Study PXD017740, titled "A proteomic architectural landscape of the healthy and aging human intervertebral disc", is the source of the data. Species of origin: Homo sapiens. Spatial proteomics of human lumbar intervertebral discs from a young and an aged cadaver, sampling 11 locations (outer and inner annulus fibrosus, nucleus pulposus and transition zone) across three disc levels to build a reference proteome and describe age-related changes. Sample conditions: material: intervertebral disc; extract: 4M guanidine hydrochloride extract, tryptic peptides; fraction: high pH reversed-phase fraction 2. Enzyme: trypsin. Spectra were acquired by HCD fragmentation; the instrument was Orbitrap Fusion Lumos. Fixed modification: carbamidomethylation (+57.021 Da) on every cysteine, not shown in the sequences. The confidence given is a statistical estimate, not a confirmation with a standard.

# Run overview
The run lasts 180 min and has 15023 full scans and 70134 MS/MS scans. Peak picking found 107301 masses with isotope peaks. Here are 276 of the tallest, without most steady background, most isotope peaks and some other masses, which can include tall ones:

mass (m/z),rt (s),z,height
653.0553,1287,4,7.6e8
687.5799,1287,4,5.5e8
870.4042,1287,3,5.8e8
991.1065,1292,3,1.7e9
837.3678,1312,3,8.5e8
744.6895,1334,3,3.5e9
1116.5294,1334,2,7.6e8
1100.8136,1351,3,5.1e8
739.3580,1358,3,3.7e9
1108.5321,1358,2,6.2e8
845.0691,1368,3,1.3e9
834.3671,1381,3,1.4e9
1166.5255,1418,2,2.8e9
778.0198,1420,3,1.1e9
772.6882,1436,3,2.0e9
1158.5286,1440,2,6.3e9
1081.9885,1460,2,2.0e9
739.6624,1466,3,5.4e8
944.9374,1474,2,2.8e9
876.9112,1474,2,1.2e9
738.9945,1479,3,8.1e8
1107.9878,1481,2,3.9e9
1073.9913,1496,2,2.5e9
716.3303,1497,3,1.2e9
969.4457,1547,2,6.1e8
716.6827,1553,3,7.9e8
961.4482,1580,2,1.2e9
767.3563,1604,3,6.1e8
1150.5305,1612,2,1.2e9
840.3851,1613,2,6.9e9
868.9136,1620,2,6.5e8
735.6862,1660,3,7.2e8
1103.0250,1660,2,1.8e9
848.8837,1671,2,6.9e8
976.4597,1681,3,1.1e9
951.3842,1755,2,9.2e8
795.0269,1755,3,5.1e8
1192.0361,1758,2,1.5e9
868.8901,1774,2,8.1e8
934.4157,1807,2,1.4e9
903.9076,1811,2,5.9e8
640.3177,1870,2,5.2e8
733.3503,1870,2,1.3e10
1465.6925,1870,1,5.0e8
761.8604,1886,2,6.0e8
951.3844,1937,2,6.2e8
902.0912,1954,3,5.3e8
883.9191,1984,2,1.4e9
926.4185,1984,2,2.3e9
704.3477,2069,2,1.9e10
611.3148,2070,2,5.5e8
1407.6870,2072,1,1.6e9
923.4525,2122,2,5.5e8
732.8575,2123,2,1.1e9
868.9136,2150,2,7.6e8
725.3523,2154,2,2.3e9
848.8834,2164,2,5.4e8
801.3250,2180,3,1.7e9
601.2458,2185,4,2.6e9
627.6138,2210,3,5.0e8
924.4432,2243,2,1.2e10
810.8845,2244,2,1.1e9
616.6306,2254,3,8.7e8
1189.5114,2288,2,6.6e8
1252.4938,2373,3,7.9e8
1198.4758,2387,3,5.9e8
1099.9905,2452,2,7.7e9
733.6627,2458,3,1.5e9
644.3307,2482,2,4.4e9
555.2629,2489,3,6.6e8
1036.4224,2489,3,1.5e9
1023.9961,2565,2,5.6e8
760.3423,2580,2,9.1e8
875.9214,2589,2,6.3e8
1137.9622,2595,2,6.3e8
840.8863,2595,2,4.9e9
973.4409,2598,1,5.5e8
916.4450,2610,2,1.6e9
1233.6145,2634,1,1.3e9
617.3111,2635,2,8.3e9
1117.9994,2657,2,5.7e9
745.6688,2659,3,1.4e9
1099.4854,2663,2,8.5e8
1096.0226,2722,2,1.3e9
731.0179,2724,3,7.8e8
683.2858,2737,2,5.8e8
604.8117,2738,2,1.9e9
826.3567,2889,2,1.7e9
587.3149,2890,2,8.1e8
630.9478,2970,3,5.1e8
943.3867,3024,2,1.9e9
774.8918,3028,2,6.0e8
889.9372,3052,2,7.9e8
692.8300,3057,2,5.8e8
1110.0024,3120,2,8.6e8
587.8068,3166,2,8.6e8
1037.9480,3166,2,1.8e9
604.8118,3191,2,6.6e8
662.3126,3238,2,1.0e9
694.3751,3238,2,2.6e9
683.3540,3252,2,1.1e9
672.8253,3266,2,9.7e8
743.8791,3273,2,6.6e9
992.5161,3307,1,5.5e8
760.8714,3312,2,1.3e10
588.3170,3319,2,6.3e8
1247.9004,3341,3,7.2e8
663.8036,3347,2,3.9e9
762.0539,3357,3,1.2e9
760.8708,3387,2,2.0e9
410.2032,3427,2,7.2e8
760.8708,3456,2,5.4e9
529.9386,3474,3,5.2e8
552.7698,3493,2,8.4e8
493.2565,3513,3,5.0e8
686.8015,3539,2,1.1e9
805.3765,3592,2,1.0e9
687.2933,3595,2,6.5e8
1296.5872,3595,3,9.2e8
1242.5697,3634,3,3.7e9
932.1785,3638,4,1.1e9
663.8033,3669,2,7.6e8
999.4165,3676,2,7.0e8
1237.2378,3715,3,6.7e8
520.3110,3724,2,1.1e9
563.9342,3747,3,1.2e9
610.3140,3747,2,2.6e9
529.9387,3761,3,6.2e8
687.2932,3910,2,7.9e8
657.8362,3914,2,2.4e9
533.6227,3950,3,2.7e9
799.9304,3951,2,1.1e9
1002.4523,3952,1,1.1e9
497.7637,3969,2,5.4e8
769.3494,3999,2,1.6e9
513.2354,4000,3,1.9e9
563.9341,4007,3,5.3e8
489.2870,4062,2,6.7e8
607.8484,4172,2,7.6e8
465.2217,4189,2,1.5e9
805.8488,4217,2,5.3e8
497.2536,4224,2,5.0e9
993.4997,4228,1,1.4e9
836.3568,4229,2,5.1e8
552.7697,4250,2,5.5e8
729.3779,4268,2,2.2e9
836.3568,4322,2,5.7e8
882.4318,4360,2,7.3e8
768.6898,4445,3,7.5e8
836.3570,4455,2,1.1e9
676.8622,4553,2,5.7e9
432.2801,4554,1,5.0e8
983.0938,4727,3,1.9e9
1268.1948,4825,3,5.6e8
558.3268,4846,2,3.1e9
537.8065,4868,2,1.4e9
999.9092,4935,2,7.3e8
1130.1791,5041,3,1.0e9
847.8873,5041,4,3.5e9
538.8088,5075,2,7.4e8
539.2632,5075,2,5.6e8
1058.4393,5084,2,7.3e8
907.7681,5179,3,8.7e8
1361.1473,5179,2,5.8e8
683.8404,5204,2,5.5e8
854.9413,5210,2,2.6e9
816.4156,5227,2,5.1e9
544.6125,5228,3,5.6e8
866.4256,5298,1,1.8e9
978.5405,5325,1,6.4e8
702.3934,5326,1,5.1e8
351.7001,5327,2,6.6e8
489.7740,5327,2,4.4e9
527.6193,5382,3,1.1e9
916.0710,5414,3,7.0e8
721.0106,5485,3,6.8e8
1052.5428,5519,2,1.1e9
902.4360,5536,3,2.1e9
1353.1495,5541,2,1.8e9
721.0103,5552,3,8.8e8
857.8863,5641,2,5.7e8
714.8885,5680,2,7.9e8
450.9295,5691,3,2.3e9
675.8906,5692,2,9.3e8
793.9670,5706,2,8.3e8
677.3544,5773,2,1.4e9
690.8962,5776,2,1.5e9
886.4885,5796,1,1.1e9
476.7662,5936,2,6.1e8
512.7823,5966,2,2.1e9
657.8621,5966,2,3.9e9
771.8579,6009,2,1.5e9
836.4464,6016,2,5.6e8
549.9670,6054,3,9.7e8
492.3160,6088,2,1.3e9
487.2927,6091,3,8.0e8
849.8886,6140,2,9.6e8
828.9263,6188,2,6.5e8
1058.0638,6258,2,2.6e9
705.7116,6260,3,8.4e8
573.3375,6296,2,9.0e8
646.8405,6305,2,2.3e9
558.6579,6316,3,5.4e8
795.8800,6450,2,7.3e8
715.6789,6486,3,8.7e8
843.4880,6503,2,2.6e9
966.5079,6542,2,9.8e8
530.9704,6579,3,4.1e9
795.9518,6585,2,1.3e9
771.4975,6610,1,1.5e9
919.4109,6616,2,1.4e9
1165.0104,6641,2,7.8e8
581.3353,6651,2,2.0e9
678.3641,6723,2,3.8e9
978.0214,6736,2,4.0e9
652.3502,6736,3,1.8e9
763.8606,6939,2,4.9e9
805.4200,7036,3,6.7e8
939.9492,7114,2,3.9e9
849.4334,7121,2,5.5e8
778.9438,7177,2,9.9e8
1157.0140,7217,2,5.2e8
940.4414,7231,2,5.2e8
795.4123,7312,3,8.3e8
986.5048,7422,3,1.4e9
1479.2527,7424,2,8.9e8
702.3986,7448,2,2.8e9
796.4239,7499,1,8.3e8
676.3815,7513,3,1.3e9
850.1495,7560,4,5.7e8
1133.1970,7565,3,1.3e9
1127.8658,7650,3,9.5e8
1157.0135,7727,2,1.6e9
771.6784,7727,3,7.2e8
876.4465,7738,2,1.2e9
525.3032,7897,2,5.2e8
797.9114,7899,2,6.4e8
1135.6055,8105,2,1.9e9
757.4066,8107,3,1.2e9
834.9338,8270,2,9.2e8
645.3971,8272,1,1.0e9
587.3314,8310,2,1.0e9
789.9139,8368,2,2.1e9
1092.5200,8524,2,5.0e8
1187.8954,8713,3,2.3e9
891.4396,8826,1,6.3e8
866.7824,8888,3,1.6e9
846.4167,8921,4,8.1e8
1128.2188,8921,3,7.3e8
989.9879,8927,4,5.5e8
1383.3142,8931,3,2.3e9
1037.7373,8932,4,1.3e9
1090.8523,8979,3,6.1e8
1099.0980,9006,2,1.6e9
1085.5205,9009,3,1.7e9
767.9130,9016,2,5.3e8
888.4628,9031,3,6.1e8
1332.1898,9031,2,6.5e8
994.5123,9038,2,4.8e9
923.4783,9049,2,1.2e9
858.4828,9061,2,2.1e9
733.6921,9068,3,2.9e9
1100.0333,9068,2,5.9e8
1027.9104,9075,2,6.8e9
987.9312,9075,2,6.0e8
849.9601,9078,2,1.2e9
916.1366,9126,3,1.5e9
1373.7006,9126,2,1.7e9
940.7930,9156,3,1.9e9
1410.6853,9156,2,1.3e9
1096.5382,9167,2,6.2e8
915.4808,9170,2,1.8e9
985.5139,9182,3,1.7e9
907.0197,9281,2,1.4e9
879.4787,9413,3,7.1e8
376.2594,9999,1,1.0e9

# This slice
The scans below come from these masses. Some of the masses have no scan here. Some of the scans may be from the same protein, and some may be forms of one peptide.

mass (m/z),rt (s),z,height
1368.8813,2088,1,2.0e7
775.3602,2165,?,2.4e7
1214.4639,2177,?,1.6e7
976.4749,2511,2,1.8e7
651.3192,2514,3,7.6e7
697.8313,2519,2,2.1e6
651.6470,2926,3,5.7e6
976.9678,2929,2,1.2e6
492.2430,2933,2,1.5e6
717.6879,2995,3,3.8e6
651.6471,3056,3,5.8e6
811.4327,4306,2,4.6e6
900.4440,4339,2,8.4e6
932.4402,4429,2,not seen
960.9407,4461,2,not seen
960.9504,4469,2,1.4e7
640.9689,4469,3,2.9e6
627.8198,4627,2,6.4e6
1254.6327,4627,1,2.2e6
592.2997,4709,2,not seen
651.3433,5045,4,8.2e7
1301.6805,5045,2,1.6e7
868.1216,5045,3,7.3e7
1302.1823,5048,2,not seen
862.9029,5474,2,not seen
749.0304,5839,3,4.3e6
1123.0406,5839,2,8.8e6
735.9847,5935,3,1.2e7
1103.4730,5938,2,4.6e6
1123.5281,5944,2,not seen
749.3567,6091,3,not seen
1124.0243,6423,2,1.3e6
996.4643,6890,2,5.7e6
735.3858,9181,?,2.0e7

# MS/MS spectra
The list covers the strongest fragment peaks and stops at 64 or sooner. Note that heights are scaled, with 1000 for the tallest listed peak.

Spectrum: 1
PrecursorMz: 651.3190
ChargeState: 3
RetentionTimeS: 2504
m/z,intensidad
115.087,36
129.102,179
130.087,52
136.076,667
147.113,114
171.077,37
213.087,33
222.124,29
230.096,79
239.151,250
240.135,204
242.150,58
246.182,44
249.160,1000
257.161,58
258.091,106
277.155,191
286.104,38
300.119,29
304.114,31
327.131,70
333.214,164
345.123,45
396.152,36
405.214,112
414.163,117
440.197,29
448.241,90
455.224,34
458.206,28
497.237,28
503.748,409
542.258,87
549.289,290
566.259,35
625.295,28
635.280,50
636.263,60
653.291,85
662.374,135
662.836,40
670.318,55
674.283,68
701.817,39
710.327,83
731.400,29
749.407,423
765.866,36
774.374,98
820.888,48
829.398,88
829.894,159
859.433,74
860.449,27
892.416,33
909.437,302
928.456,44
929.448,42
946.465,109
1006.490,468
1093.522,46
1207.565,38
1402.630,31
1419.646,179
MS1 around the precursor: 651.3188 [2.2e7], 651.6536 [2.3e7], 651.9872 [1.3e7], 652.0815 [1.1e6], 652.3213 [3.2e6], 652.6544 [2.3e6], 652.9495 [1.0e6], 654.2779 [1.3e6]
Top candidate: YIQKPDNSPCSITDSVK
How sure: 0.99
From: Target of Nesh-SH3 (ABI3BP, Q7Z7G0)
Fragment ions:
- a2, 249.16
- immonium Y, 136.08
- y9, 1006.49
- y7, 749.41
- y9++, 503.75
- y8, 909.44
- y5, 549.29
- b2, 277.16
- y1-H2O, 129.10
- y13, 1419.65
- y3, 333.21
- y15-NH3++, 829.89
- y6, 662.37
- PDNS internal, 414.16
- y1, 147.11
- b3, 405.21
- b8, 946.47
- PC internal, 258.09
- y14++, 774.37
- y4, 448.24
- y15-H2O++, 829.40
- y12-NH3++, 653.29
- y13++, 710.33
- PC-CO internal, 230.10
- b7, 859.43
- PDN internal, 327.13
- PCSITD internal, 674.28
- IQ internal, 242.15
- QK internal, 257.16
- y1-NH3, 130.09
- y10, 1093.52
- SPC internal, 345.12
- b8-H2O, 928.46
- y2, 246.18
- y13-NH3++, 701.82
- y11, 1207.57
- TDS-H2O internal, 286.10
- y14-NH3++, 765.87
- y8++, 455.22
- y8-NH3, 892.42
- PD internal, 213.09
- TDS internal, 304.11
- y13-NH3, 1402.63
- y7-H2O, 731.40
- PCSI internal, 458.21

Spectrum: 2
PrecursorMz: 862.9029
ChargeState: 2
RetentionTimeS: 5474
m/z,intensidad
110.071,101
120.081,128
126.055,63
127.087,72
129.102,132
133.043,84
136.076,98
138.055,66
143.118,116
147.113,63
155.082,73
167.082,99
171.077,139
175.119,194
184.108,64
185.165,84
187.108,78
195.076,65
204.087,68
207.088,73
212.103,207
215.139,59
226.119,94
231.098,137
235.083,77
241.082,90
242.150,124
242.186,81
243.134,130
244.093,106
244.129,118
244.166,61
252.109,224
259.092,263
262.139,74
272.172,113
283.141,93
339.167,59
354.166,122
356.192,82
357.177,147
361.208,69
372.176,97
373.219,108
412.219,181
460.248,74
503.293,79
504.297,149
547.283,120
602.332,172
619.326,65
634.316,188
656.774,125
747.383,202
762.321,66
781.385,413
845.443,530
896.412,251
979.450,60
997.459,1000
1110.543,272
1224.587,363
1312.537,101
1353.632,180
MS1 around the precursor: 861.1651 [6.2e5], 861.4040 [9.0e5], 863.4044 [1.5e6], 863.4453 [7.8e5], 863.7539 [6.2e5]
Top candidate: EELENITDFSSSPTR
How sure: 0.99
From: Target of Nesh-SH3 (ABI3BP, Q7Z7G0)
Fragment ions:
- y9, 997.46
- y7, 781.39
- y11, 1224.59
- y10, 1110.54
- b2, 259.09
- y8, 896.41
- y1, 175.12
- y6, 634.32
- y12, 1353.63
- LEN internal, 357.18
- a2, 231.10
- EL internal, 243.13
- immonium F, 120.08
- b3-H2O, 354.17
- y5, 547.28
- y3, 373.22
- EN internal, 244.09
- b3, 372.18
- b2-H2O, 241.08
- y3-NH3, 356.19
- y4, 460.25
- y9-H2O, 979.45
- LEN-H2O internal, 339.17
- IT internal, 215.14

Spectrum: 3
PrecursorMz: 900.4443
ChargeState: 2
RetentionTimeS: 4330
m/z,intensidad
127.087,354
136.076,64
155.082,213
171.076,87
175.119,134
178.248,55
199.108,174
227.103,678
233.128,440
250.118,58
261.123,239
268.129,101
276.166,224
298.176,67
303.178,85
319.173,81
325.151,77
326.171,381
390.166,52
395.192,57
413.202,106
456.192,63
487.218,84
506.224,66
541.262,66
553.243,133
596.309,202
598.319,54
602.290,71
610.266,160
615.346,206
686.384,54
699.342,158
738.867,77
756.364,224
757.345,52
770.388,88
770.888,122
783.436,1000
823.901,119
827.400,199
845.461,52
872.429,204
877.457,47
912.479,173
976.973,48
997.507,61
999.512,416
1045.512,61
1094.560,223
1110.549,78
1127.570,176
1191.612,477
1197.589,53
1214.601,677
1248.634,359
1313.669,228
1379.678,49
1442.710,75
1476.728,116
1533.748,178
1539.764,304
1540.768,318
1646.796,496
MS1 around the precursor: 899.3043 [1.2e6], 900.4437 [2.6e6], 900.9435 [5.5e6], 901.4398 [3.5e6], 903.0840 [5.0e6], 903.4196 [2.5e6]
Top candidate: PYPEVSQSEPAPLETR
How sure: 0.99
From: Target of Nesh-SH3 (ABI3BP, Q7Z7G0)
Fragment ions:
- y7, 783.44
- PE internal, 227.10
- y11, 1214.60
- a2, 233.13
- y9, 999.51
- PEV internal, 326.17
- y14 iso1, 1540.77
- y14, 1539.76
- b2, 261.12
- y12, 1313.67
- y2, 276.17
- y5, 615.35
- y10, 1127.57
- PE-CO internal, 199.11
- y8, 912.48
- y1, 175.12
- y14++ iso1, 770.89
- PEVS internal, 413.20
- y14++, 770.39
- b4, 487.22
- y10-NH3, 1110.55
- y13, 1442.71
- PEVSQ internal, 541.26
- immonium Y, 136.08
- EPAP internal, 395.19
- y5-NH3, 598.32
- y6, 686.38
- YPE internal, 390.17

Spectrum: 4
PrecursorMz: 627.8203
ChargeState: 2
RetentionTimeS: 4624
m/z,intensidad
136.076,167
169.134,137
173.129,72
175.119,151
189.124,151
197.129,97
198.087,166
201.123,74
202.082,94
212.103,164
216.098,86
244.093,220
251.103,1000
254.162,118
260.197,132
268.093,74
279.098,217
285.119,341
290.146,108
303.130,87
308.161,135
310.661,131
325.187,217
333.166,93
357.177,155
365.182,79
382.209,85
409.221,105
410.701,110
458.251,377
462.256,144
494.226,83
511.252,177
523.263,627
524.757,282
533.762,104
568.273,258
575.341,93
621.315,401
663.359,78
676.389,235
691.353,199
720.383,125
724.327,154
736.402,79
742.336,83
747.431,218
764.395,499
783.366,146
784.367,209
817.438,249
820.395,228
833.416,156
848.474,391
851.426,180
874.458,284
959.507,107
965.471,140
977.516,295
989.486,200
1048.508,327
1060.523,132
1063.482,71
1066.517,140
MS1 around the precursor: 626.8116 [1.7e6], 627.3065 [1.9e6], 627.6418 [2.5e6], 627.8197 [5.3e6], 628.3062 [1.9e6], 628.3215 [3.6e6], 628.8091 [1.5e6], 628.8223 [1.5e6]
Top candidate: NPLGEGPVSNTVA
How sure: 0.99
From: Target of Nesh-SH3 (ABI3BP, Q7Z7G0)
Fragment ions:
- b8, 764.40
- SNT-H2O internal, 285.12
- b11-H2O, 1048.51
- b6, 568.27
- GEG internal, 244.09
- b3, 325.19
- b9, 851.43
- b5, 511.25
- b2, 212.10
- b9-H2O, 833.42
- LGEG internal, 357.18
- y2, 189.12
- b10, 965.47
- b11, 1066.52
- b3-NH3, 308.16
- SNT internal, 303.13
- b4, 382.21
- b5-NH3, 494.23
- a8, 736.40
- b4-NH3, 365.18

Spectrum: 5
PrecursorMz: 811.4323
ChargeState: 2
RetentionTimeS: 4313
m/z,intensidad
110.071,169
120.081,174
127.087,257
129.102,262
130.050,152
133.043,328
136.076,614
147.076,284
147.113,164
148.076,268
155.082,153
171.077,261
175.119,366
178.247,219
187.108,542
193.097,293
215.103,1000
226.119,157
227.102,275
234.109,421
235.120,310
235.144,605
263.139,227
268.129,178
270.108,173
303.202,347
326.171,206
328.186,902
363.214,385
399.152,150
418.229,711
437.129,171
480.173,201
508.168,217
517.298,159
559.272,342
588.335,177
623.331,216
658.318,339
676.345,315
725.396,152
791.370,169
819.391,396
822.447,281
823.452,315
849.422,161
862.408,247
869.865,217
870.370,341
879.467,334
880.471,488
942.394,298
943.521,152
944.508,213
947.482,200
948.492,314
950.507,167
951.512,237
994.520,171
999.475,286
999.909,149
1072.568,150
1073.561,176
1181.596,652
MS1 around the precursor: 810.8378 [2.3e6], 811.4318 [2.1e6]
Top candidate: DVLLPHKPYPEVSQ
How sure: 0.99
From: Target of Nesh-SH3 (ABI3BP, Q7Z7G0)
Fragment ions:
- b2, 215.10
- b3, 328.19
- y10, 1181.60
- immonium Y, 136.08
- a2, 187.11
- y2, 234.11
- y7, 819.39
- PHK internal, 363.21
- y5, 559.27
- y1, 147.08
- PHKPY internal, 623.33
- PEV internal, 326.17
- y8, 947.48
- immonium H, 110.07
- y1-NH3, 130.05

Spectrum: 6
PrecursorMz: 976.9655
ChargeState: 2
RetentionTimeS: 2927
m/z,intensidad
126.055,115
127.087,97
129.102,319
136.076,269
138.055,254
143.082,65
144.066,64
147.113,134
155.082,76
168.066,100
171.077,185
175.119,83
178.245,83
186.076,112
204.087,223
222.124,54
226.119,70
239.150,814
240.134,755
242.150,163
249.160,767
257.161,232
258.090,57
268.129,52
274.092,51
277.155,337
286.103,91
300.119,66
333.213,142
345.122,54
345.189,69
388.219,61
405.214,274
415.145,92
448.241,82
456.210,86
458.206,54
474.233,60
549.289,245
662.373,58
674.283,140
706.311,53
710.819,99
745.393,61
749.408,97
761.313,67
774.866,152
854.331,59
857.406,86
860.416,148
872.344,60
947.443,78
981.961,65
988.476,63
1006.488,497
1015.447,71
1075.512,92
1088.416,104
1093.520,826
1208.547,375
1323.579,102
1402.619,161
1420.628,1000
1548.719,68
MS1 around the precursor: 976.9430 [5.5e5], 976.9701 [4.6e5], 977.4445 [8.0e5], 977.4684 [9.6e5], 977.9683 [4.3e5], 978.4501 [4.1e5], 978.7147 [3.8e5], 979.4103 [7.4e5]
Compared with scan 1, this peptide measures about 0.98 Da heavier. Shared peaks include scan 1's y1, y3, y4, y5, y6, y7, y9 and y10. Moved by the same mass, divided by the ion's charge: that scan's b7 to 860.42, b8 to 947.44, y11 to 1208.55, y13 to 1420.63, y13++ to 710.82.
Top candidate: YIQKPDN[Deamidated]SPCSITDSVK
How sure: 0.99
From: Target of Nesh-SH3 (ABI3BP, Q7Z7G0)
Fragment ions:
- y13, 1420.63
- y10, 1093.52
- a2, 249.16
- y9, 1006.49
- y11, 1208.55
- b2, 277.16
- y1-H2O, 129.10
- b3, 405.21
- immonium Y, 136.08
- y5, 549.29
- QK internal, 257.16
- IQ internal, 242.15
- y13-H2O, 1402.62
- y14++, 774.87
- b7, 860.42
- y3, 333.21
- PCSITD internal, 674.28
- y1, 147.11
- y12, 1323.58
- y13++, 710.82
- y7, 749.41
- PDN[Deamidated]S internal, 415.15
- y10-H2O, 1075.51
- KPDN[Deamidated] internal, 456.21
- y4, 448.24
- b8, 947.44
- y14, 1548.72
- N[Deamidated]SP internal, 300.12
- y9-H2O, 988.48
- b6, 745.39
- b8++, 474.23
- y6, 662.37
- PC internal, 258.09
- SPC internal, 345.12
- PCSI internal, 458.21

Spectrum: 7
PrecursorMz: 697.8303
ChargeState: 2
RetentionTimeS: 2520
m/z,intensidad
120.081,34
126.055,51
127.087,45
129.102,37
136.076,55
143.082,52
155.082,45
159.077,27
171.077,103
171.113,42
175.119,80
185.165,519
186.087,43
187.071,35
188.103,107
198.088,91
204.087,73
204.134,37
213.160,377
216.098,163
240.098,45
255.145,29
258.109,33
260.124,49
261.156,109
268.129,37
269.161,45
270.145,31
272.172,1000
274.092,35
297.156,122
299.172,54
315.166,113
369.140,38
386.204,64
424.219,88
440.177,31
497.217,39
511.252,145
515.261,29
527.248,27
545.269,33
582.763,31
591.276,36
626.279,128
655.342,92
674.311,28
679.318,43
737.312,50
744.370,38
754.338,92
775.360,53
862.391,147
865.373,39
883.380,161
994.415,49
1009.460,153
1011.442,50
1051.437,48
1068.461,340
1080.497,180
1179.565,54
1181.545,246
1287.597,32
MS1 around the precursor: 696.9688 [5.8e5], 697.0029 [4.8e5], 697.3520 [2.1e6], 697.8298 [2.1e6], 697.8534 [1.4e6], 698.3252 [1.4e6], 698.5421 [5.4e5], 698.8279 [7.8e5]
Top candidate: NTVAFSTESADPR
How sure: 0.99
From: Target of Nesh-SH3 (ABI3BP, Q7Z7G0)
Fragment ions:
- y2, 272.17
- y10, 1080.50
- b2, 216.10
- y9, 1009.46
- y8, 862.39
- b3-H2O, 297.16
- b3, 315.17
- a2, 188.10
- b2-H2O, 198.09
- y1, 175.12
- b4, 386.20
- y11, 1179.57
- y7, 775.36
- immonium F, 120.08
- y5, 545.27
- y2-NH3, 255.15
- b5-H2O, 515.26
- y6, 674.31

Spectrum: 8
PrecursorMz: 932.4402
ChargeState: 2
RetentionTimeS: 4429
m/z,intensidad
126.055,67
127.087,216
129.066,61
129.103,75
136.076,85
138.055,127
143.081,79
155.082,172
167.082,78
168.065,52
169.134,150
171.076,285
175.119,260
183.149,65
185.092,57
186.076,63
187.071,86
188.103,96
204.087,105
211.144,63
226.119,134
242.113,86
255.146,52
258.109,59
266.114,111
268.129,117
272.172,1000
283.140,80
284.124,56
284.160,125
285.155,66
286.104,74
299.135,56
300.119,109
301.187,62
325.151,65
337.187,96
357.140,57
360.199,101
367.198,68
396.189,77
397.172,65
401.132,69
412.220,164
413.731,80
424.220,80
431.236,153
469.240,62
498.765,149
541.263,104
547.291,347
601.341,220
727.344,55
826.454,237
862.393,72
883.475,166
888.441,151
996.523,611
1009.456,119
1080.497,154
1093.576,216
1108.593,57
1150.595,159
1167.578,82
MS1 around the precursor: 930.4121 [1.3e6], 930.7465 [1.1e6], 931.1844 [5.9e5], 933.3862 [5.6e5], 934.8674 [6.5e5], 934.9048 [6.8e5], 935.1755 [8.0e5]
Relative to scan 7, this peptide measures about 469.22 Da heavier. Recurring here: that scan's y1, y2, y8, y9 and y10.
Top candidate: EGPVSNTVAFSTESADPR
How sure: 0.90
From: Target of Nesh-SH3 (ABI3BP, Q7Z7G0)
Fragment ions:
- y2, 272.17
- y1, 175.12
- y10, 1080.50
- PVS internal, 284.16
- y9, 1009.46
- b3-H2O, 266.11
- b2, 187.07
- y8, 862.39
- b3, 284.12
- y2-NH3, 255.15

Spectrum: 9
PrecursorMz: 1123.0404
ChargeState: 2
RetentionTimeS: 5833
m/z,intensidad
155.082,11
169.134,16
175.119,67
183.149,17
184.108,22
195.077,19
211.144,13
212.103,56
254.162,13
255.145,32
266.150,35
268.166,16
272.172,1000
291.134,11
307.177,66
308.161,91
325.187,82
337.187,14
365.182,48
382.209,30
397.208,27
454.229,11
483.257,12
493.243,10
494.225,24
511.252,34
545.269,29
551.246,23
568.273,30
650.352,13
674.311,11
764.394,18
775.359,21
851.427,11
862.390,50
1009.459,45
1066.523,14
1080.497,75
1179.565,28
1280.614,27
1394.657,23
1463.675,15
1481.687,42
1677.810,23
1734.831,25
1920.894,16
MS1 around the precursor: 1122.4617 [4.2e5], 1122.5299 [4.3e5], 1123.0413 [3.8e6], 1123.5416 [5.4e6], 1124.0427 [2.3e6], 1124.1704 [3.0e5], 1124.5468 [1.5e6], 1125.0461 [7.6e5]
Compared with scan 8, the neutral mass is about 381.20 Da heavier. Recurring here: scan 8's y1, y2, y8, y9 and y10. Shifted by that mass: that scan's b2 to 568.27 (b6 here).
Top candidate: NPLGEGPVSNTVAFSTESADPR
How sure: 0.99
From: Target of Nesh-SH3 (ABI3BP, Q7Z7G0)
Fragment ions:
- y2, 272.17
- b3-NH3, 308.16
- b3, 325.19
- y10, 1080.50
- y1, 175.12
- b3-H2O, 307.18
- b2, 212.10
- y8, 862.39
- b4-NH3, 365.18
- y9, 1009.46
- y14, 1481.69
- b5, 511.25
- y2-NH3, 255.15
- b4, 382.21
- b6, 568.27
- y5, 545.27
- y11, 1179.57
- PLGE internal, 397.21
- y12, 1280.61
- y17, 1734.83
- b5-NH3, 494.23
- y16, 1677.81
- b6-NH3, 551.25
- y13, 1394.66
- a2, 184.11
- y7, 775.36
- b2-NH3, 195.08
- b8, 764.39
- PL-CO internal, 183.15
- PLG internal, 268.17
- y19, 1920.89
- y14-H2O, 1463.68
- b11, 1066.52
- PL internal, 211.14
- y2-H2O, 254.16
- a5, 483.26
- GP internal, 155.08
- y6, 674.31
- b9, 851.43
- PLGEG internal, 454.23
- b5-H2O, 493.24

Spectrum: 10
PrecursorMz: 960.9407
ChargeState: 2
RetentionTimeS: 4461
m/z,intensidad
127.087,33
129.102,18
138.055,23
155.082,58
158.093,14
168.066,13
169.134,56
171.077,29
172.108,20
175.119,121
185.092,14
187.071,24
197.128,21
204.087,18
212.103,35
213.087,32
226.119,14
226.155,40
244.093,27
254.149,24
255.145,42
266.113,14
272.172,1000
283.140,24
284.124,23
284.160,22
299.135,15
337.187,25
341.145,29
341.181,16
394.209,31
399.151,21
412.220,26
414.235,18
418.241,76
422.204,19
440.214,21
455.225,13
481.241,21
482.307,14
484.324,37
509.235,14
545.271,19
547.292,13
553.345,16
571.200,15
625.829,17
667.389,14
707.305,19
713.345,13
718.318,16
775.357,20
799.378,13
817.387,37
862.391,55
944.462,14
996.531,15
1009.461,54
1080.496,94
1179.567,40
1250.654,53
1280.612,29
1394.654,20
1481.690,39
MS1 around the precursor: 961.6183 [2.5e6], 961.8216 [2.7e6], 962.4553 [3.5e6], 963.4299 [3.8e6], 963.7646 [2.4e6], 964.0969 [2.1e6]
Compared with scan 8, this peptide measures about 57.00 Da heavier. Recurring here: scan 8's y1, y2, y8, y9 and y10.
Top candidate: GEGPVSNTVAFSTESADPR
How sure: 0.90
From: Target of Nesh-SH3 (ABI3BP, Q7Z7G0)
Fragment ions:
- y2, 272.17
- y1, 175.12
- y10, 1080.50
- GP internal, 155.08
- PV-CO internal, 169.13
- y8, 862.39
- y9, 1009.46
- y2-NH3, 255.15
- y11, 1179.57
- y14, 1481.69
- GP-CO internal, 127.09
- DP internal, 213.09
- y12, 1280.61
- b4, 341.15
- b3, 244.09
- a5, 412.22
- GPV internal, 254.15
- b2, 187.07
- EGP internal, 284.12
- PVS internal, 284.16
- PV internal, 197.13
- b5, 440.21
- y13, 1394.65
- y7, 775.36
- y5, 545.27
- b5-H2O, 422.20
- GPVS internal, 341.18
- DP-CO internal, 185.09
- b6-H2O, 509.24
- EGP-H2O internal, 266.11
- y1-NH3, 158.09

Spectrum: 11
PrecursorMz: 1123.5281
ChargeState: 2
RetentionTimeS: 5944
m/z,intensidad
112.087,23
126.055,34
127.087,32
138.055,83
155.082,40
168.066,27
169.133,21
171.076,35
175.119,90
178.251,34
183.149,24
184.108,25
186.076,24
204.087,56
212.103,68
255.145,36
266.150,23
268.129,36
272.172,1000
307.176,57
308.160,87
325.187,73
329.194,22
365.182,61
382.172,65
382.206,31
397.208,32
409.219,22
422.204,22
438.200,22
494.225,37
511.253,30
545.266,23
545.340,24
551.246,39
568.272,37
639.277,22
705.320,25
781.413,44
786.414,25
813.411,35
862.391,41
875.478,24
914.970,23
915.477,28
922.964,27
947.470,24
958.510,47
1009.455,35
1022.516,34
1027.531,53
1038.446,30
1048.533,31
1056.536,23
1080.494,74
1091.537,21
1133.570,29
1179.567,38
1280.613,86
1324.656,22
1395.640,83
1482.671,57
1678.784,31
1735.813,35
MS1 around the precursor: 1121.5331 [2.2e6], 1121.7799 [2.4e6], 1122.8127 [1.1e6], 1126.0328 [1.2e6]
Against scan 9, the neutral mass is about 0.98 Da heavier. The peaks in common include that scan's y1, y2, y5, y8, y9, y10, y11 and y12. Moved by the same mass: scan 9's y13 to 1395.64, y14 to 1482.67, y16 to 1678.78, y17 to 1735.81.
Top candidate: NPLGEGPVSN[Deamidated]TVAFSTESADPR
How sure: 0.99
From: Target of Nesh-SH3 (ABI3BP, Q7Z7G0)
Fragment ions:
- y2, 272.17
- y1, 175.12
- b3-NH3, 308.16
- y12, 1280.61
- y13, 1395.64
- y10, 1080.49
- b3, 325.19
- b2, 212.10
- b4-NH3, 365.18
- y14, 1482.67
- b3-H2O, 307.18
- y8, 862.39
- GP internal, 155.08
- b6-NH3, 551.25
- y11, 1179.57
- b5-NH3, 494.23
- b6, 568.27
- y2-NH3, 255.15
- y9, 1009.46
- y17, 1735.81
- GP-CO internal, 127.09
- PLGE internal, 397.21
- b4, 382.21
- y16, 1678.78
- b5, 511.25
- a2, 184.11
- y5, 545.27
- immonium R-NH3, 112.09

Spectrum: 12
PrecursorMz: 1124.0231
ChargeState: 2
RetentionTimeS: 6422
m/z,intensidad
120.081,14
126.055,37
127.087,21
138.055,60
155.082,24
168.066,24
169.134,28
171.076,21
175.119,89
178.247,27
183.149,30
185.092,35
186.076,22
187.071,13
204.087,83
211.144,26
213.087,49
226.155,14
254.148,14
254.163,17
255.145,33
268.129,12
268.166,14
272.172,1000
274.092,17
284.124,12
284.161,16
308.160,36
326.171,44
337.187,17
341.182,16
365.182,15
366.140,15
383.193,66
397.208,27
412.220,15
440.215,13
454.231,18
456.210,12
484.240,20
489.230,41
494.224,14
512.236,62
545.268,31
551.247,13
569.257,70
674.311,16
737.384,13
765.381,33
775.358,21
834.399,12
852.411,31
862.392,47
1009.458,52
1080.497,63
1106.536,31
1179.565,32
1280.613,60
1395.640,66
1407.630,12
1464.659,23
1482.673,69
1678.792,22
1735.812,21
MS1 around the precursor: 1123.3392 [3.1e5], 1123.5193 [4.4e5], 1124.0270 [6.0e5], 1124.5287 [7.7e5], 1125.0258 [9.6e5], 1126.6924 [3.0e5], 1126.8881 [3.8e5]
Compared with scan 11, this peptide measures about 0.99 Da heavier. Recurring here: that scan's y9, y10, y11, y12, y13, y14, y16 and y17. Shifted by that mass: that scan's b2 to 213.09, b3 to 326.17, b4 to 383.19, b5 to 512.24, b6 to 569.26.
Top candidate: N[Deamidated]PLGEGPVSN[Deamidated]TVAFSTESADPR
How sure: 0.98
From: Target of Nesh-SH3 (ABI3BP, Q7Z7G0)
Fragment ions:
- y2, 272.17
- y1, 175.12
- b6, 569.26
- y14, 1482.67
- b4, 383.19
- y13, 1395.64
- y10, 1080.50
- b5, 512.24
- y12, 1280.61
- y9, 1009.46
- b2, 213.09
- y8, 862.39
- b3, 326.17
- b3-H2O, 308.16
- a2, 185.09
- b8, 765.38
- y2-NH3, 255.15
- y11, 1179.57
- y5, 545.27
- b9, 852.41
- PL-CO internal, 183.15
- PLGE internal, 397.21
- PL internal, 211.14
- GP internal, 155.08
- y14-H2O, 1464.66
- y16, 1678.79
- y7, 775.36
- y17, 1735.81
- GP-CO internal, 127.09
- a5, 484.24
- PLGEG internal, 454.23
- y2-H2O, 254.16
- GPVS internal, 341.18
- PVS internal, 284.16
- y6, 674.31
- b4-H2O, 365.18
- PLG internal, 268.17
- b5-H2O, 494.22
- GPV internal, 254.15
- immonium F, 120.08
- GE internal, 187.07
- a8, 737.38
- b6-H2O, 551.25
- EGP internal, 284.12
- b9-H2O, 834.40

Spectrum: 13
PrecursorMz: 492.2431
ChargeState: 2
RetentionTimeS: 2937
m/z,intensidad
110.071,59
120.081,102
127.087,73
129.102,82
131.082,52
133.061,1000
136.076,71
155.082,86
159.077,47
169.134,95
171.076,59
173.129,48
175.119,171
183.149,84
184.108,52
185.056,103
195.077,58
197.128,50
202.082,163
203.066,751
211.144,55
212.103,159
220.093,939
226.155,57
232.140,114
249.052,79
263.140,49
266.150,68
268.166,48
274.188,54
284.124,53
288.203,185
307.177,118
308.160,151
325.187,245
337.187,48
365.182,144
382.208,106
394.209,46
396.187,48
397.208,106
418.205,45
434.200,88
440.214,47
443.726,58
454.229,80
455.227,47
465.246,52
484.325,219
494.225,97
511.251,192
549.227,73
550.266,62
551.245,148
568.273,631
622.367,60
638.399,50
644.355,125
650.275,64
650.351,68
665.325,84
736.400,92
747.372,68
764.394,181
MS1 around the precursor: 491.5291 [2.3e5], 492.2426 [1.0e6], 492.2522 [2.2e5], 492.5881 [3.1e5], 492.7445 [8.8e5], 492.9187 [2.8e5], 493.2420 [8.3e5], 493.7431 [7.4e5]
Against scan 4, this peptide measures about 271.15 Da lighter. Recurring here: scan 4's b2, b3, b4, b5, b6 and b8.
Top candidate: NPLGEGPVSN
How sure: 0.99
From: Target of Nesh-SH3 (ABI3BP, Q7Z7G0)
Fragment ions:
- y1, 133.06
- y2, 220.09
- y2-NH3, 203.07
- b6, 568.27
- b3, 325.19
- b5, 511.25
- b8, 764.39
- y2-H2O, 202.08
- b2, 212.10
- b3-NH3, 308.16
- b6-NH3, 551.25
- b4-NH3, 365.18
- b3-H2O, 307.18
- b4, 382.21
- PLGE internal, 397.21
- b5-NH3, 494.23
- PV-CO internal, 169.13
- a8, 736.40
- GP internal, 155.08
- b7, 665.33
- PL-CO internal, 183.15
- PLGEG internal, 454.23
- GP-CO internal, 127.09
- b8-NH3, 747.37
- b6-H2O, 550.27
- b2-NH3, 195.08
- PL internal, 211.14
- EGP internal, 284.12
- a2, 184.11
- PV internal, 197.13
- PLG internal, 268.17
- y5-H2O, 455.23

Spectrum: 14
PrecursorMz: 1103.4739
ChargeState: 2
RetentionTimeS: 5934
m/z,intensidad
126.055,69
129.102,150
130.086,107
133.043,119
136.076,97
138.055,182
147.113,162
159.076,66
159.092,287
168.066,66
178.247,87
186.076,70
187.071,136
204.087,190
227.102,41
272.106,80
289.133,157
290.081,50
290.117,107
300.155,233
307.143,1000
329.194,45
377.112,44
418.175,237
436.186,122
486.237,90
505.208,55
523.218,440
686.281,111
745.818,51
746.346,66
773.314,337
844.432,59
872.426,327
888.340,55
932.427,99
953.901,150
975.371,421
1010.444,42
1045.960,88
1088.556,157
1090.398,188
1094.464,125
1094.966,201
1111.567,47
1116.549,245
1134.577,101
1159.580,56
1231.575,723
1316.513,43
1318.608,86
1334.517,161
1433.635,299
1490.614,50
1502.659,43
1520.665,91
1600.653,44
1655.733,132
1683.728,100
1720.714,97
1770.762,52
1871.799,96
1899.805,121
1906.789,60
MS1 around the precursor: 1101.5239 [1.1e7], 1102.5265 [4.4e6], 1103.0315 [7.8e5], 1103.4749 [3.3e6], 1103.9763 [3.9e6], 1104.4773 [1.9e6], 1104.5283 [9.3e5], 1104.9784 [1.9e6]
Top candidate: DAIWTERPFN[Deamidated]SDSYSECK
How sure: 0.99
From: Target of Nesh-SH3 (ABI3BP, Q7Z7G0)
Fragment ions:
- y2, 307.14
- b10, 1231.58
- y4, 523.22
- y8, 975.37
- y6, 773.31
- b7, 872.43
- b12, 1433.64
- immonium W, 159.09
- b9, 1116.55
- y3-H2O, 418.18
- b3, 300.16
- precursor-NH3++, 1094.97
- y9, 1090.40
- y1, 147.11
- y11, 1334.52
- a9, 1088.56
- y2-H2O, 289.13
- y1-H2O, 129.10
- y15++, 953.90
- b2, 187.07
- a14, 1655.73
- precursor-H2O++, 1094.46
- y3, 436.19
- b16, 1899.81
- immonium C(cam), 133.04
- y5, 686.28
- y1-NH3, 130.09
- y2-NH3, 290.12
- b14, 1683.73
- y14, 1720.71
- immonium Y, 136.08
- a16, 1871.80
- b13, 1520.67
- b4, 486.24
- y17++, 1045.96
- b11, 1318.61
- a2, 159.08
- y15, 1906.79
- a7, 844.43
- y7, 888.34
- y4-H2O, 505.21
- b15, 1770.76
- y12++, 745.82
- y12, 1490.61
- EC internal, 290.08
- SEC internal, 377.11
- b13-H2O, 1502.66
- y11-H2O, 1316.51
- y16++, 1010.44

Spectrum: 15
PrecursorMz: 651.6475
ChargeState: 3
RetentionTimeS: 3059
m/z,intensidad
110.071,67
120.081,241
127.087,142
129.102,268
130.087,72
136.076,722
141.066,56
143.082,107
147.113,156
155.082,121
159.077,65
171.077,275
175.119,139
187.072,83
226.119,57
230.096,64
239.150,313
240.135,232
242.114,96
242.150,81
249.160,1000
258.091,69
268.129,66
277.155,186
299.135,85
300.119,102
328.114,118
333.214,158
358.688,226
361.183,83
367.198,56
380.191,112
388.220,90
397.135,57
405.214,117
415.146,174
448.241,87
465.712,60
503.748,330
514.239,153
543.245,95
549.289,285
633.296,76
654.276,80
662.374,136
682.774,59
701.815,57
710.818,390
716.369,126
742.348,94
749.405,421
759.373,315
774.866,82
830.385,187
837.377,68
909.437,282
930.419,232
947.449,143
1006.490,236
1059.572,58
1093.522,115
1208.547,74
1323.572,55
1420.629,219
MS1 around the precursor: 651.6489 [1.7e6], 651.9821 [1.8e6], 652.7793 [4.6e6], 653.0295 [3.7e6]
The same neutral mass as scan 6, in a different charge state, but 2 min later. The peaks in common include scan 6's y7, y9, y10, y11, y12, y13, y13++ and y14++.
Top candidate: YIQKPDN[Deamidated]SPCSITDSVK
How sure: 0.98
From: Target of Nesh-SH3 (ABI3BP, Q7Z7G0)
Fragment ions:
- a2, 249.16
- immonium Y, 136.08
- y7, 749.41
- y13++, 710.82
- y9++, 503.75
- y5, 549.29
- y8, 909.44
- y1-H2O, 129.10
- y9, 1006.49
- b8-NH3, 930.42
- y13, 1420.63
- y15-NH3++, 830.39
- b2, 277.16
- PDN[Deamidated]S internal, 415.15
- y3, 333.21
- y1, 147.11
- b9-NH3++, 514.24
- b8, 947.45
- y6, 662.37
- PDN[Deamidated] internal, 328.11
- b3, 405.21
- y10, 1093.52
- N[Deamidated]SP internal, 300.12
- y4, 448.24
- y14++, 774.87
- IQ internal, 242.15
- y11, 1208.55
- y1-NH3, 130.09
- PC internal, 258.09
- PC-CO internal, 230.10
- b8-NH3++, 465.71
- y13-H2O++, 701.82
- y12, 1323.57

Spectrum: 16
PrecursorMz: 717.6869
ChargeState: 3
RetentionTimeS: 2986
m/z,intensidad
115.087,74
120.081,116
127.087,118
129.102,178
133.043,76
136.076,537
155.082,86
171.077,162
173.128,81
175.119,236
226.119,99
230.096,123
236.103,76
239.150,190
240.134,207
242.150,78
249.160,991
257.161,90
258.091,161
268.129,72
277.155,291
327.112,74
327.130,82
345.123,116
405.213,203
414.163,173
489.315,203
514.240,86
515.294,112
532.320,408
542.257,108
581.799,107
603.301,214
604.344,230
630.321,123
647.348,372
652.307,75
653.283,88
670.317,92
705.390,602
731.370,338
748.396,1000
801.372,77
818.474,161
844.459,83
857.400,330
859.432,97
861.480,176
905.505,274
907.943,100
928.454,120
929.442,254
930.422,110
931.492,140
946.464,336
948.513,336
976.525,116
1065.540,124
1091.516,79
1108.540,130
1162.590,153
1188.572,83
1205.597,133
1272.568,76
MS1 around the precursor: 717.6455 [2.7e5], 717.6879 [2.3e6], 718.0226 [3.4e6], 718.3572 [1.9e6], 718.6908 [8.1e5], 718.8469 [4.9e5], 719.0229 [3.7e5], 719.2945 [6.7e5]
Compared with scan 1, the neutral mass is about 199.10 Da heavier. The peaks in common include that scan's b2, b3, b7 and b8. Shifted by that mass: that scan's y3 to 532.32 (y4 here), y4 to 647.35 (y5 here), y5 to 748.40 (y6 here), y6 to 861.48 (y7 here), y7 to 948.51 (y8 here).
Top candidate: YIQKPDNSPCSITDSVK[Carbamyl]R
How sure: 0.90
From: Target of Nesh-SH3 (ABI3BP, Q7Z7G0)
Fragment ions:
- y6, 748.40
- a2, 249.16
- immonium Y, 136.08
- y4, 532.32
- y5, 647.35
- y6-NH3, 731.37
- b8, 946.46
- y8, 948.51
- b2, 277.16
- b8-NH3, 929.44
- y1, 175.12
- y10++, 603.30
- b3, 405.21
- y7, 861.48
- PDNS internal, 414.16
- PC internal, 258.09
- y8-NH3, 931.49
- y10, 1205.60
- y9, 1108.54
- y5-NH3, 630.32
- PC-CO internal, 230.10
- b8-H2O, 928.45
- SPC internal, 345.12
- b4-H2O, 515.29
- b7, 859.43
- QK internal, 257.16
- y10-NH3, 1188.57
- y7-NH3, 844.46
- PDN internal, 327.13
- y9-NH3, 1091.52
- IQ internal, 242.15
- b14-H2O++, 801.37
- b11-H2O, 1272.57
- immonium C(cam), 133.04
- SPC-H2O internal, 327.11

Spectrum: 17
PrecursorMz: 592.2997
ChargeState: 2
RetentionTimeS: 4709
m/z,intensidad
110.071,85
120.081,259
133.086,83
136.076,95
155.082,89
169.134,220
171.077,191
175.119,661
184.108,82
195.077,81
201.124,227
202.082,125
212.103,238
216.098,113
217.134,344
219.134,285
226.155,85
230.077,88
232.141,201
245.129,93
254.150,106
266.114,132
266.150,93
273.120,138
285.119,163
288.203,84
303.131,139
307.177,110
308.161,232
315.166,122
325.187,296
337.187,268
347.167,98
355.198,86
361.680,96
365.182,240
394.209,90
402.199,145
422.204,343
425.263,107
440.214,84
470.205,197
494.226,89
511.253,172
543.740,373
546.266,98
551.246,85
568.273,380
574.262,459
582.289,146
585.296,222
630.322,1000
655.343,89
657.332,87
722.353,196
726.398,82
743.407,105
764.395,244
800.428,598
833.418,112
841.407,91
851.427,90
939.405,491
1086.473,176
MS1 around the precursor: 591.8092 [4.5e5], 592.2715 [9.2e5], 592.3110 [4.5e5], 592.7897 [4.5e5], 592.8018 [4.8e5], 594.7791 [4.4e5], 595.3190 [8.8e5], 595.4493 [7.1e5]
Compared with scan 4, the neutral mass is about 71.04 Da lighter. The peaks in common include that scan's b2, b3, b5, b6, b8 and b9.
Top candidate: NPLGEGPVSNTV
How sure: 0.99
From: Target of Nesh-SH3 (ABI3BP, Q7Z7G0)
Fragment ions:
- b6, 568.27
- b3, 325.19
- y2, 219.13
- b8, 764.40
- b4-NH3, 365.18
- b2, 212.10
- b3-NH3, 308.16
- y2-H2O, 201.12
- b5, 511.25
- SNT-H2O internal, 285.12
- y4-H2O, 402.20
- SNT internal, 303.13
- y3-H2O, 315.17
- b9-H2O, 833.42
- b3-H2O, 307.18
- GPV internal, 254.15
- y9-H2O, 841.41
- b9, 851.43
- b5-NH3, 494.23
- y7-H2O, 655.34
- b6-NH3, 551.25
- a2, 184.11
- b2-NH3, 195.08

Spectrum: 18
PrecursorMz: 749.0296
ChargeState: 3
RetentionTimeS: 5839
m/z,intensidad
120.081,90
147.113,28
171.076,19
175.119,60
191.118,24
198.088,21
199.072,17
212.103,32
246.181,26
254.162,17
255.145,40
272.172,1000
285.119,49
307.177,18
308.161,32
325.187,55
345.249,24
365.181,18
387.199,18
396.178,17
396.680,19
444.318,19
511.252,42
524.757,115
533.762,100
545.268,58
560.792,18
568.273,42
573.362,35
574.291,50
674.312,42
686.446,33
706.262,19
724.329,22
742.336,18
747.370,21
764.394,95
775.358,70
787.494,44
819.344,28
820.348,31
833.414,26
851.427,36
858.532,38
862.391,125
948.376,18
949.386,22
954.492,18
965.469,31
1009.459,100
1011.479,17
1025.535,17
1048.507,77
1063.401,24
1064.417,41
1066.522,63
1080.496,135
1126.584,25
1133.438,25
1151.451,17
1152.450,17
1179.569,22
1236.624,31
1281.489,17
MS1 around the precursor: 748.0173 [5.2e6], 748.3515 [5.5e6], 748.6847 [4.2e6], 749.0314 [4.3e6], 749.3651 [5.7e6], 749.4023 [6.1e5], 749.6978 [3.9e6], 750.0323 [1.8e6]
Same neutral mass as scan 9, at another charge and at about the same time. Shared peaks include that scan's y2, y5, y6, y7, y8, y9, y10 and y11.
Top candidate: NPLGEGPVSNTVAFSTESADPR
How sure: 0.99
From: Target of Nesh-SH3 (ABI3BP, Q7Z7G0)
Fragment ions:
- y2, 272.17
- y10, 1080.50
- y8, 862.39
- y9, 1009.46
- b8, 764.39
- immonium F, 120.08
- b11-H2O, 1048.51
- y7, 775.36
- b11, 1066.52
- y1, 175.12
- y5, 545.27
- b3, 325.19
- b5, 511.25
- b6, 568.27
- y6, 674.31
- y2-NH3, 255.15
- b9, 851.43
- b3-NH3, 308.16
- b2, 212.10
- b10, 965.47
- b13, 1236.62
- b9-H2O, 833.41
- y11, 1179.57
- b8-NH3, 747.37
- y3, 387.20
- b4-NH3, 365.18
- b3-H2O, 307.18
- y2-H2O, 254.16

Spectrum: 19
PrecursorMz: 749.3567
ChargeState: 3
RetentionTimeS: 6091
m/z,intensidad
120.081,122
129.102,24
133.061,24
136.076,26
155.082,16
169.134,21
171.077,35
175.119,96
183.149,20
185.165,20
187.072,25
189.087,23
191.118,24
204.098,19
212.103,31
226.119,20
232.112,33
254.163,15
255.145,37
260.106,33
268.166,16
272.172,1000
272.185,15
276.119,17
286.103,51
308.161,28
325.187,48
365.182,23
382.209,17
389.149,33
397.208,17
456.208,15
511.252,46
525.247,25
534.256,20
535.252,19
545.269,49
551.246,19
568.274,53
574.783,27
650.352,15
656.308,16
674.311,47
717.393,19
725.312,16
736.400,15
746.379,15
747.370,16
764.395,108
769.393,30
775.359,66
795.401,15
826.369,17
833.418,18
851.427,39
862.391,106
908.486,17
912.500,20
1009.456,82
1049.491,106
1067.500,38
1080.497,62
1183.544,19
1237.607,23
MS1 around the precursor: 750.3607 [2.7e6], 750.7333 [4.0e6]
The same neutral mass as scan 11, in a different charge state, but 2 min later. The peaks in common include scan 11's b5, b6, y1, y2, y5, y8, y9 and y10.
Top candidate: NPLGEGPVSN[Deamidated]TVAFSTESADPR
How sure: 0.95
From: Target of Nesh-SH3 (ABI3BP, Q7Z7G0)
Fragment ions:
- y2, 272.17
- immonium F, 120.08
- b8, 764.40
- b11-H2O, 1049.49
- y8, 862.39
- y1, 175.12
- y9, 1009.46
- y7, 775.36
- y10, 1080.50
- b6, 568.27
- y5, 545.27
- b3, 325.19
- y6, 674.31
- b5, 511.25
- b9, 851.43
- b11, 1067.50
- y2-NH3, 255.15
- ST-H2O internal, 171.08
- b2, 212.10
- b3-NH3, 308.16
- GE internal, 187.07
- b4-NH3, 365.18
- ST internal, 189.09
- b13, 1237.61
- b6-NH3, 551.25
- b9-H2O, 833.42
- b4, 382.21
- PLGE internal, 397.21
- b8-NH3, 747.37
- PLG internal, 268.17
- GP internal, 155.08
- a8, 736.40
- y2-H2O, 254.16
- b8-H2O, 746.38

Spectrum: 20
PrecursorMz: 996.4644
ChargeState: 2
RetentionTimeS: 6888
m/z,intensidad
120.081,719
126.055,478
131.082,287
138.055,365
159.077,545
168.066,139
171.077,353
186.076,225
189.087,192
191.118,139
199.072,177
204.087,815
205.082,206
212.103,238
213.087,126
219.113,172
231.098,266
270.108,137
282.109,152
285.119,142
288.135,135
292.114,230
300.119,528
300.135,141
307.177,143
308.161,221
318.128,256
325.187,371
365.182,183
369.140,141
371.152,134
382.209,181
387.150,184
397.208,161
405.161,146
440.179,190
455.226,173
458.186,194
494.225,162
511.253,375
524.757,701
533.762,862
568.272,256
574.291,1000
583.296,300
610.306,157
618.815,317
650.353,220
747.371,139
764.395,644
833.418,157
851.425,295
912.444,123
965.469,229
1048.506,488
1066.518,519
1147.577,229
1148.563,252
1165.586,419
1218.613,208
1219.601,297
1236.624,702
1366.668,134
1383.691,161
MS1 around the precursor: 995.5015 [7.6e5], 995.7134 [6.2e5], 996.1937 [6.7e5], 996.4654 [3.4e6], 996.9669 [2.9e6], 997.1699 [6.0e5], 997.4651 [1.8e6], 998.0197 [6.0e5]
Relative to scan 9, this peptide measures about 253.15 Da lighter. Recurring here: that scan's b2, b3, b4, b5, b6, b8, b9 and b11. Moved by the same mass: that scan's y5 to 292.11 (y3 here).
Top candidate: NPLGEGPVSNTVAFSTESAD
How sure: 0.99
From: Target of Nesh-SH3 (ABI3BP, Q7Z7G0)
Fragment ions:
- immonium F, 120.08
- b13, 1236.62
- b8, 764.40
- SA internal, 159.08
- STE-H2O internal, 300.12
- b11, 1066.52
- b11-H2O, 1048.51
- b12, 1165.59
- b5, 511.25
- b3, 325.19
- ST-H2O internal, 171.08
- b13-NH3, 1219.60
- b9, 851.43
- SA-CO internal, 131.08
- TE internal, 231.10
- STE internal, 318.13
- b6, 568.27
- b12-NH3, 1148.56
- b2, 212.10
- y3, 292.11
- b10, 965.47
- b12-H2O, 1147.58
- b3-NH3, 308.16
- b13-H2O, 1218.61
- y2, 205.08
- ST internal, 189.09
- b4-NH3, 365.18
- b4, 382.21
- AF internal, 219.11
- b5-NH3, 494.23
- PLGE internal, 397.21
- b14, 1383.69
- b9-H2O, 833.42
- STES internal, 405.16
- b3-H2O, 307.18
- b8-NH3, 747.37
- AF-CO internal, 191.12
- b14-NH3, 1366.67
- TE-H2O internal, 213.09

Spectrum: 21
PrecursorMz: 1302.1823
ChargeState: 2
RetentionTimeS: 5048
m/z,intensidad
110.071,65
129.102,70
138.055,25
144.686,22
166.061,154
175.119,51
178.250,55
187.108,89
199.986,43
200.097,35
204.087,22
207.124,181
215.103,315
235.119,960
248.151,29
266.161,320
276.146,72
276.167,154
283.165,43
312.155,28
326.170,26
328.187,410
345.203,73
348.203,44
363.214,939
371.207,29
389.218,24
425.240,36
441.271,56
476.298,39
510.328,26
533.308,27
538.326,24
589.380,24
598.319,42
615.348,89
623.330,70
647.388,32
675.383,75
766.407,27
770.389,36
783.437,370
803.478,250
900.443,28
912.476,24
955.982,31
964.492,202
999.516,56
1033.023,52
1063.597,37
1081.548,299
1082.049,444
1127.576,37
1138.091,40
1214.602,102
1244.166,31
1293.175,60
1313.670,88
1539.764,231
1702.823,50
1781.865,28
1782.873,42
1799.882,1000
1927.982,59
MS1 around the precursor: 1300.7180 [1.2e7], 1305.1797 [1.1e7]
Top candidate: DVLLPHKPYPEVSQSEPAPLETR with an M+1 precursor
How sure: 0.99
From: Target of Nesh-SH3 (ABI3BP, Q7Z7G0)
Fragment ions:
- y16, 1799.88
- PH internal, 235.12
- PHK internal, 363.21
- y19++ iso1, 1082.05
- b3, 328.19
- y7, 783.44
- HK internal, 266.16
- b2, 215.10
- y19++, 1081.55
- b7, 803.48
- y14, 1539.76
- y17++, 964.49
- PH-CO internal, 207.12
- y2, 276.17
- y11, 1214.60
- a2, 187.11
- y5, 615.35
- y12, 1313.67
- b6, 675.38
- PHKPY internal, 623.33
- immonium H, 110.07
- precursor-NH3++, 1293.18
- y17, 1927.98
- b4, 441.27
- y9, 999.52
- y18++, 1033.02
- y1, 175.12
- y15, 1702.82
- LPH internal, 348.20
- y16-H2O iso1, 1782.87
- y5-NH3, 598.32
- y20++, 1138.09
- LPHK internal, 476.30
- y10, 1127.58
- b9, 1063.60
- y14++, 770.39
- a6, 647.39
- y22++, 1244.17
- y17-NH3++, 955.98
- y16++, 900.44
- y16-H2O, 1781.87
- y7-NH3, 766.41
- a5, 510.33
- PEV internal, 326.17
- KPY internal, 389.22
- y8, 912.48
- b5, 538.33

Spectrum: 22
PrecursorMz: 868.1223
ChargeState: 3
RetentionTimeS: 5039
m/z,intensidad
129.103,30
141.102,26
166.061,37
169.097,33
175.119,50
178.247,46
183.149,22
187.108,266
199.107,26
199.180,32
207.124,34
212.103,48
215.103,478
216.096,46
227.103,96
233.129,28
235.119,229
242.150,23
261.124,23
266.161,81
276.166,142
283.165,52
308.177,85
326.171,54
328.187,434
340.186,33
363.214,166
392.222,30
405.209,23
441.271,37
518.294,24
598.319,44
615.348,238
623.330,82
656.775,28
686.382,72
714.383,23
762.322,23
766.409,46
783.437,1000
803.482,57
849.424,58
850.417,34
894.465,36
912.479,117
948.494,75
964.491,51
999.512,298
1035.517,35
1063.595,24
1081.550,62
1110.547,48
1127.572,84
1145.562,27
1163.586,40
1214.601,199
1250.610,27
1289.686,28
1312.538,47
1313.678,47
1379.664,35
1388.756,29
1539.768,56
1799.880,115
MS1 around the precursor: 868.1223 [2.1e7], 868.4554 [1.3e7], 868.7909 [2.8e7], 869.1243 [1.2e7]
Against scan 3, the neutral mass is about 802.47 Da heavier. The peaks in common include scan 3's y6, y7, y8, y9, y10, y11, y12 and y14. Moved by the same mass: that scan's b2 to 1063.60 (b9 here), b4 to 1289.69 (b11 here).
Top candidate: DVLLPHKPYPEVSQSEPAPLETR
How sure: 0.99
From: Target of Nesh-SH3 (ABI3BP, Q7Z7G0)
Fragment ions:
- y7, 783.44
- b2, 215.10
- b3, 328.19
- y9, 999.51
- a2, 187.11
- y5, 615.35
- PH internal, 235.12
- y11, 1214.60
- PHK internal, 363.21
- y2, 276.17
- y8, 912.48
- y16, 1799.88
- PE internal, 227.10
- y5++, 308.18
- y10, 1127.57
- PHKPY internal, 623.33
- HK internal, 266.16
- y6, 686.38
- y19++, 1081.55
- b7, 803.48
- y14, 1539.77
- PEV internal, 326.17
- y17++, 964.49
- y1, 175.12
- y10-NH3, 1110.55
- y12, 1313.68
- SQ internal, 216.10
- y7-NH3, 766.41
- y5-NH3, 598.32
- b4, 441.27
- y8-H2O, 894.47
- PH-CO internal, 207.12
- PLE internal, 340.19
- PA internal, 169.10
- y7++, 392.22
- b12, 1388.76
- b11, 1289.69
- PY-CO internal, 233.13
- PA-CO internal, 141.10
- PE-CO internal, 199.11
- y4, 518.29
- b9, 1063.60
- PY internal, 261.12
- y3, 405.21

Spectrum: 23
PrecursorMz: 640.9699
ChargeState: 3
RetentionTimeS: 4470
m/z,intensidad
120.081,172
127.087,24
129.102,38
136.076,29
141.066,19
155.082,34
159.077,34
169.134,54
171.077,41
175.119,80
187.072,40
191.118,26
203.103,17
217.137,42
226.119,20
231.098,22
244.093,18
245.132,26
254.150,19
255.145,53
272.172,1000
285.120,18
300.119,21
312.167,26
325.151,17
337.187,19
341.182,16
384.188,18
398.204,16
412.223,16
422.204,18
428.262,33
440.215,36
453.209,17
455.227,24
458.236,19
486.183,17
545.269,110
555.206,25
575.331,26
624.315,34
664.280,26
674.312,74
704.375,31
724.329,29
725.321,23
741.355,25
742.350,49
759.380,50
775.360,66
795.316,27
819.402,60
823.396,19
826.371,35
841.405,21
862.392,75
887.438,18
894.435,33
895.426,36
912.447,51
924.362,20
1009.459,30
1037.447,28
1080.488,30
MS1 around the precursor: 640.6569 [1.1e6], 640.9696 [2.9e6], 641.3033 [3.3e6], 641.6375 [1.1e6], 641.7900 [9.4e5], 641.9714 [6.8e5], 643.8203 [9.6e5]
The same neutral mass as scan 10, in a different charge state and at about the same time. The peaks in common include that scan's b5, y1, y2, y5, y7, y8, y9 and y10.
Top candidate: GEGPVSNTVAFSTESADPR
How sure: 0.99
From: Target of Nesh-SH3 (ABI3BP, Q7Z7G0)
Fragment ions:
- y2, 272.17
- immonium F, 120.08
- y5, 545.27
- y1, 175.12
- y8, 862.39
- y6, 674.31
- y7, 775.36
- y2-NH3, 255.15
- b10, 912.45
- b2, 187.07
- b5, 440.22
- a2, 159.08
- GP internal, 155.08
- b10-H2O, 894.44
- y9, 1009.46
- y10, 1080.49
- b8-H2O, 724.33
- y14++, 741.36
- GP-CO internal, 127.09
- TE internal, 231.10
- b9, 841.41
- y4, 458.24
- GPV internal, 254.15
- b9-H2O, 823.40
- b3, 244.09
- b5-H2O, 422.20
- TE-CO internal, 203.10
- GPVS internal, 341.18
- a5, 412.22
- PVSN internal, 398.20

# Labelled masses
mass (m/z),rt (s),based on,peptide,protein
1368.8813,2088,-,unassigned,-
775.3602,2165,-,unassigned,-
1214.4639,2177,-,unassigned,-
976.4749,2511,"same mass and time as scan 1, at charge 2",YIQKPDNSPCSITDSVK,ABI3BP
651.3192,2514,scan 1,YIQKPDNSPCSITDSVK,ABI3BP
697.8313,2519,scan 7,NTVAFSTESADPR,ABI3BP
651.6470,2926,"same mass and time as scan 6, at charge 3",YIQKPDN[Deamidated]SPCSITDSVK,ABI3BP
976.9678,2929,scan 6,YIQKPDN[Deamidated]SPCSITDSVK,ABI3BP
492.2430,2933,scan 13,NPLGEGPVSN,ABI3BP
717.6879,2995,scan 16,YIQKPDNSPCSITDSVK[Carbamyl]R,ABI3BP
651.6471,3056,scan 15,YIQKPDN[Deamidated]SPCSITDSVK,ABI3BP
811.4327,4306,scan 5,DVLLPHKPYPEVSQ,ABI3BP
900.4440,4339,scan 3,PYPEVSQSEPAPLETR,ABI3BP
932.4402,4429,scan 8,EGPVSNTVAFSTESADPR,ABI3BP
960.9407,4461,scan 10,GEGPVSNTVAFSTESADPR,ABI3BP
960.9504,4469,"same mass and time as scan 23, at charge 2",GEGPVSNTVAFSTESADPR,ABI3BP
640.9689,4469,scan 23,GEGPVSNTVAFSTESADPR,ABI3BP
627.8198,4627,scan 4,NPLGEGPVSNTVA,ABI3BP
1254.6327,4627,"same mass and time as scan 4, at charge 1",NPLGEGPVSNTVA,ABI3BP
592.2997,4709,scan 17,NPLGEGPVSNTV,ABI3BP
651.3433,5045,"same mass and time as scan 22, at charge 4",DVLLPHKPYPEVSQSEPAPLETR,ABI3BP
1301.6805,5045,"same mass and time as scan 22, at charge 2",DVLLPHKPYPEVSQSEPAPLETR,ABI3BP
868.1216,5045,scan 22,DVLLPHKPYPEVSQSEPAPLETR,ABI3BP
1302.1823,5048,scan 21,DVLLPHKPYPEVSQSEPAPLETR with an M+1 precursor,ABI3BP
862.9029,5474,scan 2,EELENITDFSSSPTR,ABI3BP
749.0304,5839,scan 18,NPLGEGPVSNTVAFSTESADPR,ABI3BP
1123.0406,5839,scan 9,NPLGEGPVSNTVAFSTESADPR,ABI3BP
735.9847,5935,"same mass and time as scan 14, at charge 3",DAIWTERPFN[Deamidated]SDSYSECK,ABI3BP
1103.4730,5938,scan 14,DAIWTERPFN[Deamidated]SDSYSECK,ABI3BP
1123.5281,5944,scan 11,NPLGEGPVSN[Deamidated]TVAFSTESADPR,ABI3BP
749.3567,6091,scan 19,NPLGEGPVSN[Deamidated]TVAFSTESADPR,ABI3BP
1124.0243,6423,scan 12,N[Deamidated]PLGEGPVSN[Deamidated]TVAFSTESADPR,ABI3BP
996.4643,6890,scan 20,NPLGEGPVSNTVAFSTESAD,ABI3BP
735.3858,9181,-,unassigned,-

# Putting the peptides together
- Scans 1, 2, 3, 4, 5, 6, 7, 8, 9, 10, 11, 12, 13, 14, 15, 16, 17, 18, 19, 20, 21, 22 and 23: 15 peptides of Target of Nesh-SH3 (ABI3BP, Q7Z7G0). These scans cover residues 579-601, 767-781, 798-815, 908-929 and 939-956 of its 1068 residues.